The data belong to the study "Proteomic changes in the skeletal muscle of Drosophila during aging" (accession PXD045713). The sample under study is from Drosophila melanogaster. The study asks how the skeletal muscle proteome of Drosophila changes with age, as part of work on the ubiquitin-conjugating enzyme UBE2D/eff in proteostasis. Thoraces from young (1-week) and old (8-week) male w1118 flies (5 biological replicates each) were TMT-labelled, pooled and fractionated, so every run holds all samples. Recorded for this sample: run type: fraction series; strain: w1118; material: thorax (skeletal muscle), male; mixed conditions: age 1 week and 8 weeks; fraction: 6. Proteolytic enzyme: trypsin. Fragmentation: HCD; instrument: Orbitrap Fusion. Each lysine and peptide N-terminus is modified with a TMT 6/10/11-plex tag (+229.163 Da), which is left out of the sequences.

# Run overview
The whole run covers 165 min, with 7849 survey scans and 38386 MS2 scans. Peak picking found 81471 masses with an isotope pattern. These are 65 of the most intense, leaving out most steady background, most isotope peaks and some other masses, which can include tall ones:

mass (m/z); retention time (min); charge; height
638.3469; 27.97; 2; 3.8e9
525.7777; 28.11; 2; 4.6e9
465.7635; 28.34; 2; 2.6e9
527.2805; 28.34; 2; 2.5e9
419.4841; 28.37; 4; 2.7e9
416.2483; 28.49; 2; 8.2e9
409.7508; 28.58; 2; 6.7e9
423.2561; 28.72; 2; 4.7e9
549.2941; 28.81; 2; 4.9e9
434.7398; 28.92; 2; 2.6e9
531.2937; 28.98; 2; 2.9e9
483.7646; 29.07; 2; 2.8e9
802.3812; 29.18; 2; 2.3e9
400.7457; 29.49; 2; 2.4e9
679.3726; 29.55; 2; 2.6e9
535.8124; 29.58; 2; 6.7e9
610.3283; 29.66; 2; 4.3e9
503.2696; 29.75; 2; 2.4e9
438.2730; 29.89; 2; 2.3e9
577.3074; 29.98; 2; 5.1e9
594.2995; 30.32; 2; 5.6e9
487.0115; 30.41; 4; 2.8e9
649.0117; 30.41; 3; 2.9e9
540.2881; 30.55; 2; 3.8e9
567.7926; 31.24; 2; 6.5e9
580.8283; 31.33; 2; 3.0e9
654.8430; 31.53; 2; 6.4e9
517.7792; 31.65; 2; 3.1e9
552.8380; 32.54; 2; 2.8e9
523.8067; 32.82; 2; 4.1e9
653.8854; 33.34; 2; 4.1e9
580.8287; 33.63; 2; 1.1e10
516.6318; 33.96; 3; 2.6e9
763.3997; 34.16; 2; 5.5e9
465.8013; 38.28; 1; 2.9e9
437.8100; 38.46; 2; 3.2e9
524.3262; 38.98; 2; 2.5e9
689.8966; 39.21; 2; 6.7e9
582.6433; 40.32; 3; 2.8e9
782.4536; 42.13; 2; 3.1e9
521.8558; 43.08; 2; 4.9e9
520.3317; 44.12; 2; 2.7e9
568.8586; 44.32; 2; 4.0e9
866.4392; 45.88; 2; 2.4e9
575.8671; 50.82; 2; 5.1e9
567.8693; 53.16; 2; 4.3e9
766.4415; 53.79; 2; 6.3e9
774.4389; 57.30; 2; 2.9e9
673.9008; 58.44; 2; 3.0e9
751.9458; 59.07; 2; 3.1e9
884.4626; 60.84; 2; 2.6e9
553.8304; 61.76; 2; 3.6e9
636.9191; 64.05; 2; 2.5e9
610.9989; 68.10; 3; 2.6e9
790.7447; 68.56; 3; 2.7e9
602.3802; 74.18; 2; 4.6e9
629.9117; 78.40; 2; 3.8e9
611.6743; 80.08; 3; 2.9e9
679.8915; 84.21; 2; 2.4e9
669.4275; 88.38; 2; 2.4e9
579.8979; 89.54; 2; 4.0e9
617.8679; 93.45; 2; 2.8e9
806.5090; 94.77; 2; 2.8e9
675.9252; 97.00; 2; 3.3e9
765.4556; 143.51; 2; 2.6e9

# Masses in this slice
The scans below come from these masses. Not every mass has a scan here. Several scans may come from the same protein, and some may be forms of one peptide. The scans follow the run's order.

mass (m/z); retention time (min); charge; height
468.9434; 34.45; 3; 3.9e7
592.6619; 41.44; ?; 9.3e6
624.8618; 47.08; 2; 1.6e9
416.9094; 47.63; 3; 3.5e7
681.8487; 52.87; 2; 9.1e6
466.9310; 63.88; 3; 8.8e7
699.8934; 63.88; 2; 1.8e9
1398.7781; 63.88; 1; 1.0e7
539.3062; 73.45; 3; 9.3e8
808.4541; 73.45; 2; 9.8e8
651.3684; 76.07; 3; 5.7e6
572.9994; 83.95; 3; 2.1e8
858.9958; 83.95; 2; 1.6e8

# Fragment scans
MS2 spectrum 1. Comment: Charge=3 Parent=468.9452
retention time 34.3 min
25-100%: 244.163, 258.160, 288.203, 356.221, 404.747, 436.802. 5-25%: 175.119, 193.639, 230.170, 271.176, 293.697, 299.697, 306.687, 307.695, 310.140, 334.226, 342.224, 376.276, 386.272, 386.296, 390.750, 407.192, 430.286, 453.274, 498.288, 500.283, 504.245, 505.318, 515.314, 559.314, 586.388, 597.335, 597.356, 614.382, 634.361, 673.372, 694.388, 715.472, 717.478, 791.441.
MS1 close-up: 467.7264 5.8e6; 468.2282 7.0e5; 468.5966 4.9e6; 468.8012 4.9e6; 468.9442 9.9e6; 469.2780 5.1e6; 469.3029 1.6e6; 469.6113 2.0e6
What it could be:
1. REVPPPPDLR 0.99
Assigned peaks:
| m/z | ion |
|---|---|
| 175.119 | y(1) |
| 193.639 | b(1)^2 |
| 230.170 | intact tag |
| 258.160 | b(2)^2 |
| 271.176 | y(2)-NH3 |
| 288.203 | y(2) |
| 307.695 | b(3)^2 |
| 310.140 | internal PPD |
| 356.221 | b(4)^2 |
| 386.272 | b(1) |
| 404.747 | b(5)^2 |
| 407.192 | internal PPPD |
| 453.274 | b(6)^2 |
| 498.288 | b(2)-NH3 |
| 500.283 | y(4) |
| 504.245 | internal PPPPD |
| 515.314 | b(2) |
| 559.314 | b(8)^2 |
| 586.388 | a(3) |
| 597.335 | y(5) |
| 597.356 | b(3)-NH3 |
| 614.382 | b(3) |
| 694.388 | y(6) |
| 791.441 | y(7) |

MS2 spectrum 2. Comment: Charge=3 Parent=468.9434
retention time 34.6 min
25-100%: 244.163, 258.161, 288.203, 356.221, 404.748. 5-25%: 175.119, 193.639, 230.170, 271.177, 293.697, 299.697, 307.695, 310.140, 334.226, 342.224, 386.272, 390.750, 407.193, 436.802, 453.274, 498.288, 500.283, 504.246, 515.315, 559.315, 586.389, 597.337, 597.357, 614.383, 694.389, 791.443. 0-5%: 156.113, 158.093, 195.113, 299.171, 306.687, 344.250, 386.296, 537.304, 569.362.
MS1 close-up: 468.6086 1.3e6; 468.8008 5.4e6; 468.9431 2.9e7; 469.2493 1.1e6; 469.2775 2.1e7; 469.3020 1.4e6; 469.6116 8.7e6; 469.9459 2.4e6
Same precursor as scan 1 and at about the same time. The peaks in common include that scan's b(6)^2, b(8)^2, y(1), y(2), y(4), y(5), y(6) and y(7).
What it could be:
1. REVPPPPDLR 0.99
Assigned peaks:
| m/z | ion |
|---|---|
| 158.093 | y(1)-NH3 |
| 175.119 | y(1) |
| 193.639 | b(1)^2 |
| 195.113 | internal PP |
| 230.170 | intact tag |
| 258.161 | b(2)^2 |
| 271.177 | y(2)-NH3 |
| 288.203 | y(2) |
| 299.171 | y(5)^2 |
| 307.695 | b(3)^2 |
| 310.140 | internal PPD |
| 356.221 | b(4)^2 |
| 386.272 | b(1) |
| 404.748 | b(5)^2 |
| 407.193 | internal PPPD |
| 453.274 | b(6)^2 |
| 498.288 | b(2)-NH3 |
| 500.283 | y(4) |
| 504.246 | internal PPPPD |
| 515.315 | b(2) |
| 559.315 | b(8)^2 |
| 586.389 | a(3) |
| 597.337 | y(5) |
| 597.357 | b(3)-NH3 |
| 614.383 | b(3) |
| 694.389 | y(6) |
| 791.443 | y(7) |

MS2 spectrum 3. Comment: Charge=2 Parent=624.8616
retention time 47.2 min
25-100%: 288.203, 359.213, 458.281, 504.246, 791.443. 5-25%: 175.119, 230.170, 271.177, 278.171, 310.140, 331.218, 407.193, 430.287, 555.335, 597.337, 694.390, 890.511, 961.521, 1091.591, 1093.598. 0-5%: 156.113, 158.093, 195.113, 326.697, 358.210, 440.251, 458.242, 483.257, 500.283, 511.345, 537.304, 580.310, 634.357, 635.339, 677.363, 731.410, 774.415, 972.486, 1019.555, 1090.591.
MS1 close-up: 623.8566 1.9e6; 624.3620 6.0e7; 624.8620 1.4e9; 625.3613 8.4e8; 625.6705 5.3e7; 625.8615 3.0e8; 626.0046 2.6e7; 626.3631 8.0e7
Against scan 2, this peptide measures about 156.10 Da lighter. Shared peaks include that scan's y(1), y(2), y(4), y(5), y(6) and y(7). Shifted by that mass: that scan's b(2) to 359.213 (b(1) here), b(3) to 458.281 (b(2) here).
What it could be:
1. EVPPPPDLR 0.99
Assigned peaks:
| m/z | ion |
|---|---|
| 158.093 | y(1)-NH3 |
| 175.119 | y(1) |
| 195.113 | internal PP |
| 230.170 | intact tag |
| 271.177 | y(2)-NH3 |
| 288.203 | y(2) |
| 310.140 | internal PPD |
| 331.218 | a(1) |
| 359.213 | b(1) |
| 407.193 | internal PPPD |
| 430.287 | a(2) |
| 458.281 | b(2) |
| 483.257 | y(4)-NH3 |
| 500.283 | y(4) |
| 504.246 | internal PPPPD |
| 555.335 | b(3) |
| 580.310 | y(5)-NH3 |
| 597.337 | y(5) |
| 677.363 | y(6)-NH3 |
| 694.390 | y(6) |
| 774.415 | y(7)-NH3 |
| 791.443 | y(7) |
| 890.511 | y(8) |
| 961.521 | b(7) |

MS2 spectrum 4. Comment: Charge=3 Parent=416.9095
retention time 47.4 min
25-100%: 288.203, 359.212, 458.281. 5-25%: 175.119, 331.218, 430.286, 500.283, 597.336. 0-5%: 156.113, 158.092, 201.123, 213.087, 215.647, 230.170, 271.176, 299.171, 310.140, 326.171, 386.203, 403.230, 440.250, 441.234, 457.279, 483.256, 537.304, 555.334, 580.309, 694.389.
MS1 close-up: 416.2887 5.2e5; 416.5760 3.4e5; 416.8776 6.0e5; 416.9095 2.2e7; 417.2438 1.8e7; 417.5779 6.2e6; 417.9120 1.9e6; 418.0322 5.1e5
The same neutral mass as scan 3, at another charge and at about the same time. The peaks in common include that scan's b(1), b(2), b(3), y(1), y(2), y(4), y(5) and y(6).
What it could be:
1. EVPPPPDLR 0.99
Assigned peaks:
| m/z | ion |
|---|---|
| 158.092 | y(1)-NH3 |
| 175.119 | y(1) |
| 213.087 | internal PD |
| 230.170 | intact tag |
| 271.176 | y(2)-NH3 |
| 288.203 | y(2) |
| 299.171 | y(5)^2 |
| 310.140 | internal PPD |
| 326.171 | internal PDL |
| 331.218 | a(1) |
| 359.212 | b(1) |
| 386.203 | y(3)-NH3 |
| 403.230 | y(3) |
| 430.286 | a(2) |
| 458.281 | b(2) |
| 483.256 | y(4)-NH3 |
| 500.283 | y(4) |
| 555.334 | b(3) |
| 580.309 | y(5)-NH3 |
| 597.336 | y(5) |
| 694.389 | y(6) |

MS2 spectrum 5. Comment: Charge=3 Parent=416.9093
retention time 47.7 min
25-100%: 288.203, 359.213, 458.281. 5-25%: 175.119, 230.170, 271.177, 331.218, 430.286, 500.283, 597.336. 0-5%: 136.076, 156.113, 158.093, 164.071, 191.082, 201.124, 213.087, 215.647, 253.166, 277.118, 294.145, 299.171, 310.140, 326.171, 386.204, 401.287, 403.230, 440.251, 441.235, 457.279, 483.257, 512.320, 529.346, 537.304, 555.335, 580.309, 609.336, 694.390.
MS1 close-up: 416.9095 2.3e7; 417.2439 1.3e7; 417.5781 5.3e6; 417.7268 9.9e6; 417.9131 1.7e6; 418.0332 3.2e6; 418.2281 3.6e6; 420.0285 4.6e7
Same precursor as scan 4 and at about the same time. The peaks in common include that scan's b(3), y(1), y(2), y(3), y(4), y(5), y(5)^2 and y(6).
What it could be:
1. EVPPPPDLR 0.99
Assigned peaks:
| m/z | ion |
|---|---|
| 158.093 | y(1)-NH3 |
| 175.119 | y(1) |
| 213.087 | internal PD |
| 230.170 | intact tag |
| 271.177 | y(2)-NH3 |
| 288.203 | y(2) |
| 299.171 | y(5)^2 |
| 310.140 | internal PPD |
| 326.171 | internal PDL |
| 331.218 | a(1) |
| 359.213 | b(1) |
| 386.204 | y(3)-NH3 |
| 403.230 | y(3) |
| 430.286 | a(2) |
| 458.281 | b(2) |
| 483.257 | y(4)-NH3 |
| 500.283 | y(4) |
| 555.335 | b(3) |
| 580.309 | y(5)-NH3 |
| 597.336 | y(5) |
| 694.390 | y(6) |

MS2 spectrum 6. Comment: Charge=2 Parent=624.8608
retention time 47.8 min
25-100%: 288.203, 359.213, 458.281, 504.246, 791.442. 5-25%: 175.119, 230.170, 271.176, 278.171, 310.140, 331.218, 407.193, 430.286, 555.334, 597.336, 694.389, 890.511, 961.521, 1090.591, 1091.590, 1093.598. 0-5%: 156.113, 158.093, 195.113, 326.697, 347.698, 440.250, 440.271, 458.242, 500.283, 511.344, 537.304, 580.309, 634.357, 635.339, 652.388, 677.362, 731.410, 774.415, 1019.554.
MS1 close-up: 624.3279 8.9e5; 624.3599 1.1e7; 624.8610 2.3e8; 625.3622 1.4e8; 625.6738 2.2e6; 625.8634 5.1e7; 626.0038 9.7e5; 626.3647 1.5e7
The same neutral mass as scan 4, in a different charge state and at about the same time. The peaks in common include that scan's b(1), b(2), b(3), y(1), y(2), y(4), y(5) and y(6).
What it could be:
1. EVPPPPDLR 0.99
Assigned peaks:
| m/z | ion |
|---|---|
| 158.093 | y(1)-NH3 |
| 175.119 | y(1) |
| 195.113 | internal PP |
| 230.170 | intact tag |
| 271.176 | y(2)-NH3 |
| 288.203 | y(2) |
| 310.140 | internal PPD |
| 331.218 | a(1) |
| 347.698 | y(6)^2 |
| 359.213 | b(1) |
| 407.193 | internal PPPD |
| 430.286 | a(2) |
| 440.271 | b(2)-H2O |
| 458.281 | b(2) |
| 500.283 | y(4) |
| 504.246 | internal PPPPD |
| 555.334 | b(3) |
| 580.309 | y(5)-NH3 |
| 597.336 | y(5) |
| 652.388 | b(4) |
| 677.362 | y(6)-NH3 |
| 694.389 | y(6) |
| 774.415 | y(7)-NH3 |
| 791.442 | y(7) |
| 890.511 | y(8) |
| 961.521 | b(7) |

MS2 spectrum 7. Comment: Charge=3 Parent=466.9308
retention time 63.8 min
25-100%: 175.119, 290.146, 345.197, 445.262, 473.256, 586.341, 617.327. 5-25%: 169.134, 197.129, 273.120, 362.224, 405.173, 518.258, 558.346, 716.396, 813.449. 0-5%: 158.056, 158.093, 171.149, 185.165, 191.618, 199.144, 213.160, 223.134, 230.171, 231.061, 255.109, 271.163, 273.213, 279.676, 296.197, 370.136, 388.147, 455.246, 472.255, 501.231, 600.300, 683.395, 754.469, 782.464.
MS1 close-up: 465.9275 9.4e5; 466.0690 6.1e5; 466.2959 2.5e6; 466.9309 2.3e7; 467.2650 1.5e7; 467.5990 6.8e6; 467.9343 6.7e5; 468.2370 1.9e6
What it could be:
1. DQIPVVLDDR 0.99
Assigned peaks:
| m/z | ion |
|---|---|
| 158.093 | y(1)-NH3 |
| 169.134 | internal PV-CO |
| 171.149 | internal VV-CO |
| 175.119 | y(1) |
| 185.165 | internal VL-CO |
| 197.129 | internal PV |
| 199.144 | internal VV |
| 213.160 | internal VL |
| 230.171 | intact tag |
| 231.061 | internal DD |
| 273.120 | y(2)-NH3 |
| 290.146 | y(2) |
| 296.197 | internal PVV |
| 345.197 | b(1) |
| 388.147 | y(3)-NH3 |
| 405.173 | y(3) |
| 445.262 | a(2) |
| 455.246 | b(2)-H2O |
| 473.256 | b(2) |
| 501.231 | y(4)-NH3 |
| 518.258 | y(4) |
| 558.346 | a(3) |
| 586.341 | b(3) |
| 600.300 | y(5)-NH3 |
| 617.327 | y(5) |
| 683.395 | b(4) |
| 716.396 | y(6) |
| 754.469 | a(5) |
| 782.464 | b(5) |
| 813.449 | y(7) |

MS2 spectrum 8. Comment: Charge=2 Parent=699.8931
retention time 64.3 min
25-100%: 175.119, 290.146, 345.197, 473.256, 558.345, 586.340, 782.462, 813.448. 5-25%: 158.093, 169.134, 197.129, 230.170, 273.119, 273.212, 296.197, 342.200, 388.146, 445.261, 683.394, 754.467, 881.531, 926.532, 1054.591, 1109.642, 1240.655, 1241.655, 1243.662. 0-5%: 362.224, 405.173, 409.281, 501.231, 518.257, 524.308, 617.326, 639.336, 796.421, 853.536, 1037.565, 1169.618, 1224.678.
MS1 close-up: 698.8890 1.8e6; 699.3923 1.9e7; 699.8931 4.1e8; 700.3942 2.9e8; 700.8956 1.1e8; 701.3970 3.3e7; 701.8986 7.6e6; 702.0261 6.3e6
Same neutral mass as scan 7, in a different charge state and at about the same time. The peaks in common include scan 7's b(4), b(5), y(1), y(2), y(3), y(4), y(5) and y(7).
What it could be:
1. DQIPVVLDDR 0.99
Assigned peaks:
| m/z | ion |
|---|---|
| 158.093 | y(1)-NH3 |
| 169.134 | internal PV-CO |
| 175.119 | y(1) |
| 197.129 | internal PV |
| 230.170 | intact tag |
| 273.119 | y(2)-NH3 |
| 290.146 | y(2) |
| 296.197 | internal PVV |
| 345.197 | b(1) |
| 388.146 | y(3)-NH3 |
| 405.173 | y(3) |
| 409.281 | internal IPVV |
| 445.261 | a(2) |
| 473.256 | b(2) |
| 501.231 | y(4)-NH3 |
| 518.257 | y(4) |
| 524.308 | internal PVVLD |
| 558.345 | a(3) |
| 586.340 | b(3) |
| 617.326 | y(5) |
| 639.336 | internal PVVLDD |
| 683.394 | b(4) |
| 754.467 | a(5) |
| 782.462 | b(5) |
| 796.421 | y(7)-NH3 |
| 813.448 | y(7) |
| 853.536 | a(6) |
| 881.531 | b(6) |
| 926.532 | y(8) |
| 1037.565 | y(9)-NH3 |
| 1054.591 | y(9) |
| 1109.642 | b(8) |
| 1224.678 | b(9) |

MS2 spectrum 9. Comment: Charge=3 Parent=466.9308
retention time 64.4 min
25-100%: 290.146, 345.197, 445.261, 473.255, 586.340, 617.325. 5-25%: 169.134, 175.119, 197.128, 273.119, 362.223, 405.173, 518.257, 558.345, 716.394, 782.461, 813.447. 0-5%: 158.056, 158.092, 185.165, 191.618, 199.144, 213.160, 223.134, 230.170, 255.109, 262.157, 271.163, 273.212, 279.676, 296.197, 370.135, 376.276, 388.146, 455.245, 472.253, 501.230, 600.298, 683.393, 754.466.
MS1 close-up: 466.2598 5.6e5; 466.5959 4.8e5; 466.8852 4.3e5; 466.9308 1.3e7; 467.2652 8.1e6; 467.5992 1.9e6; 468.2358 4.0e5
The same precursor as scan 7. The peaks in common include that scan's b(5), y(1), y(2), y(3), y(4), y(5), y(6) and y(7).
What it could be:
1. DQIPVVLDDR 0.99
Assigned peaks:
| m/z | ion |
|---|---|
| 158.092 | y(1)-NH3 |
| 169.134 | internal PV-CO |
| 175.119 | y(1) |
| 185.165 | internal VL-CO |
| 197.128 | internal PV |
| 199.144 | internal VV |
| 213.160 | internal VL |
| 230.170 | intact tag |
| 273.119 | y(2)-NH3 |
| 290.146 | y(2) |
| 296.197 | internal PVV |
| 345.197 | b(1) |
| 388.146 | y(3)-NH3 |
| 405.173 | y(3) |
| 445.261 | a(2) |
| 455.245 | b(2)-H2O |
| 473.255 | b(2) |
| 501.230 | y(4)-NH3 |
| 518.257 | y(4) |
| 558.345 | a(3) |
| 586.340 | b(3) |
| 600.298 | y(5)-NH3 |
| 617.325 | y(5) |
| 683.393 | b(4) |
| 716.394 | y(6) |
| 754.466 | a(5) |
| 782.461 | b(5) |
| 813.447 | y(7) |

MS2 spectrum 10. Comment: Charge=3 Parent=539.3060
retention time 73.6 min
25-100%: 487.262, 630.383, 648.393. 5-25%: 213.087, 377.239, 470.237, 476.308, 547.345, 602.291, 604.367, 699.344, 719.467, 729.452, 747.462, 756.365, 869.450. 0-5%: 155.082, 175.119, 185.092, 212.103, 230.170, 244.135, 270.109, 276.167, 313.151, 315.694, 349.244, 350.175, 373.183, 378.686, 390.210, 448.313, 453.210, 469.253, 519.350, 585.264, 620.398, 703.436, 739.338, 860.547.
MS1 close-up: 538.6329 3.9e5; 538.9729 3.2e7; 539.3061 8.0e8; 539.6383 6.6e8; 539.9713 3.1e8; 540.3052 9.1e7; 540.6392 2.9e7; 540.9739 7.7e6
What it could be:
1. FVATVIGPDPNTR 0.99
Assigned peaks:
| m/z | ion |
|---|---|
| 155.082 | internal GP |
| 175.119 | y(1) |
| 185.092 | internal PD-CO |
| 212.103 | internal PN |
| 213.087 | internal PD |
| 230.170 | intact tag |
| 244.135 | y(4)^2 |
| 270.109 | internal GPD |
| 276.167 | y(2) |
| 313.151 | internal PNT |
| 349.244 | a(1) |
| 350.175 | y(6)^2 |
| 373.183 | y(3)-NH3 |
| 377.239 | b(1) |
| 378.686 | y(7)^2 |
| 390.210 | y(3) |
| 448.313 | a(2) |
| 469.253 | y(4)-H2O |
| 470.237 | y(4)-NH3 |
| 476.308 | b(2) |
| 487.262 | y(4) |
| 519.350 | a(3) |
| 547.345 | b(3) |
| 585.264 | y(5)-NH3 |
| 602.291 | y(5) |
| 620.398 | a(4) |
| 630.383 | b(4)-H2O |
| 648.393 | b(4) |
| 699.344 | y(6) |
| 719.467 | a(5) |
| 729.452 | b(5)-H2O |
| 739.338 | y(7)-NH3 |
| 747.462 | b(5) |
| 756.365 | y(7) |
| 860.547 | b(6) |
| 869.450 | y(8) |

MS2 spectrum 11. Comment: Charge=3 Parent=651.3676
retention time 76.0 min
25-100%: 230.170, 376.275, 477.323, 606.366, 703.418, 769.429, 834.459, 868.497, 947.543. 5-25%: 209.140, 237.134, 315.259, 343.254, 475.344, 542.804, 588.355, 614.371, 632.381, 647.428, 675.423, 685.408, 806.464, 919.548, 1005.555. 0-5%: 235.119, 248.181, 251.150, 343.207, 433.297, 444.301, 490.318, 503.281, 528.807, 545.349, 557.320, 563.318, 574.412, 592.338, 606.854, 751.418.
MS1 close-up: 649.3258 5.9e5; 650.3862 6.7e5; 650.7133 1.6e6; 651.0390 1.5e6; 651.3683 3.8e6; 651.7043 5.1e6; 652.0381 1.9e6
What it could be:
1. ITTSAMLHVYETK 0.99
Assigned peaks:
| m/z | ion |
|---|---|
| 209.140 | internal HV-CO |
| 230.170 | intact tag |
| 237.134 | internal HV |
| 251.150 | internal LH |
| 315.259 | a(1) |
| 343.254 | b(1) |
| 376.275 | y(1) |
| 444.301 | b(2) |
| 477.323 | y(2) |
| 503.281 | y(6)^2 |
| 542.804 | b(8)^2 |
| 545.349 | b(3) |
| 588.355 | y(3)-H2O |
| 592.338 | b(9)^2 |
| 606.366 | y(3) |
| 614.371 | b(4)-H2O |
| 632.381 | b(4) |
| 675.423 | a(5) |
| 685.408 | b(5)-H2O |
| 703.418 | b(5) |
| 751.418 | y(4)-H2O |
| 769.429 | y(4) |
| 806.464 | a(6) |
| 834.459 | b(6) |
| 868.497 | y(5) |
| 919.548 | a(7) |
| 947.543 | b(7) |
| 1005.555 | y(6) |

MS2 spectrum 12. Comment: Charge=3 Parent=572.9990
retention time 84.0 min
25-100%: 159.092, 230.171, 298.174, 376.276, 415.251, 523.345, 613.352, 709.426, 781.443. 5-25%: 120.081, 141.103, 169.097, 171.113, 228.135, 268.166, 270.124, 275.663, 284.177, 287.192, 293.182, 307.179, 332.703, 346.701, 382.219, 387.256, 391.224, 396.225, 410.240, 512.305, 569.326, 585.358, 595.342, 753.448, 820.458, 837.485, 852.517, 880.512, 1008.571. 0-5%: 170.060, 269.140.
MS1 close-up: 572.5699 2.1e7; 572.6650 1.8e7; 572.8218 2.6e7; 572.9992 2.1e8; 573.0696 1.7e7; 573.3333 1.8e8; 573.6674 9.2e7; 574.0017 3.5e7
What it could be:
1. GQPTPAVQWFK 0.99
Assigned peaks:
| m/z | ion |
|---|---|
| 120.081 | F immonium |
| 141.103 | internal PA-CO |
| 159.092 | W immonium |
| 169.097 | internal PA |
| 171.113 | internal AV |
| 228.135 | internal VQ |
| 230.171 | intact tag |
| 268.166 | internal PAV |
| 287.192 | b(1) |
| 346.701 | y(3)-NH3^2 |
| 376.276 | y(1) |
| 387.256 | a(2) |
| 396.225 | internal PAVQ |
| 415.251 | b(2) |
| 512.305 | b(3) |
| 523.345 | y(2) |
| 585.358 | a(4) |
| 595.342 | b(4)-H2O |
| 613.352 | b(4) |
| 709.426 | y(3) |
| 753.448 | a(6) |
| 781.443 | b(6) |
| 820.458 | y(4)-NH3 |
| 837.485 | y(4) |
| 852.517 | a(7) |
| 880.512 | b(7) |
| 1008.571 | b(8) |

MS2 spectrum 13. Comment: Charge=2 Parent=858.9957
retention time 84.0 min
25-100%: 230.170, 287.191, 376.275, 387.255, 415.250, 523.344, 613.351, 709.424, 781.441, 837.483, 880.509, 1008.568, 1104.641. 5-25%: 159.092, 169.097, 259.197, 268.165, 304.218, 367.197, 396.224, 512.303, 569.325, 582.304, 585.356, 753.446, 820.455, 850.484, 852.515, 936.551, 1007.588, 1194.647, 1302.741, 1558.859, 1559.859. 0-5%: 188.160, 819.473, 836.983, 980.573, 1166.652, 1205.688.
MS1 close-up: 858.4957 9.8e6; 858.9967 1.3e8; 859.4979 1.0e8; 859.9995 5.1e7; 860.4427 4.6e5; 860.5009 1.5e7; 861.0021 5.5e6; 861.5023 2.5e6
Same neutral mass as scan 12, at another charge and at about the same time. Shared peaks include that scan's b(4), b(6), b(7), b(8), y(1), y(2), y(3) and y(4).
What it could be:
1. GQPTPAVQWFK 0.99
Assigned peaks:
| m/z | ion |
|---|---|
| 159.092 | W immonium |
| 169.097 | internal PA |
| 230.170 | intact tag |
| 259.197 | a(1) |
| 268.165 | internal PAV |
| 287.191 | b(1) |
| 367.197 | internal PTPA |
| 376.275 | y(1) |
| 387.255 | a(2) |
| 396.224 | internal PAVQ |
| 415.250 | b(2) |
| 512.303 | b(3) |
| 523.344 | y(2) |
| 582.304 | internal PAVQW |
| 585.356 | a(4) |
| 613.351 | b(4) |
| 709.424 | y(3) |
| 753.446 | a(6) |
| 781.441 | b(6) |
| 819.473 | y(4)-H2O |
| 820.455 | y(4)-NH3 |
| 837.483 | y(4) |
| 850.484 | p-NH3^2 |
| 852.515 | a(7) |
| 880.509 | b(7) |
| 936.551 | y(5) |
| 980.573 | a(8) |
| 1007.588 | y(6) |
| 1008.568 | b(8) |
| 1104.641 | y(7) |
| 1166.652 | a(9) |
| 1194.647 | b(9) |
| 1205.688 | y(8) |
| 1302.741 | y(9) |

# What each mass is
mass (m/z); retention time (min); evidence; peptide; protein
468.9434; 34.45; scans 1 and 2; REVPPPPDLR; Strn-Mlck
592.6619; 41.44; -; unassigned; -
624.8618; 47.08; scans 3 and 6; EVPPPPDLR; Strn-Mlck
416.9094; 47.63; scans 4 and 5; EVPPPPDLR; Strn-Mlck
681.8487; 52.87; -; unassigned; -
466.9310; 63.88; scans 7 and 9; DQIPVVLDDR; Strn-Mlck
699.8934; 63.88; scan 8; DQIPVVLDDR; Strn-Mlck
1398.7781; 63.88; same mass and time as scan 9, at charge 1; DQIPVVLDDR; Strn-Mlck
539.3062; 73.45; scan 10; FVATVIGPDPNTR; Strn-Mlck
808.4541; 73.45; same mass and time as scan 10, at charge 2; FVATVIGPDPNTR; Strn-Mlck
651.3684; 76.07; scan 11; ITTSAMLHVYETK; Strn-Mlck
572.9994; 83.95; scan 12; GQPTPAVQWFK; Strn-Mlck
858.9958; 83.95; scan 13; GQPTPAVQWFK; Strn-Mlck

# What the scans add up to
- Scans 1, 2, 3, 4, 5, 6, 7, 8, 9, 10, 11, 12 and 13: 6 peptides of Stretchin-Mlck, isoform R (Strn-Mlck, A1ZA73). These scans cover residues 734-746, 851-860, 1049-1061, 1093-1103 and 1497-1506 of its 1918 residues.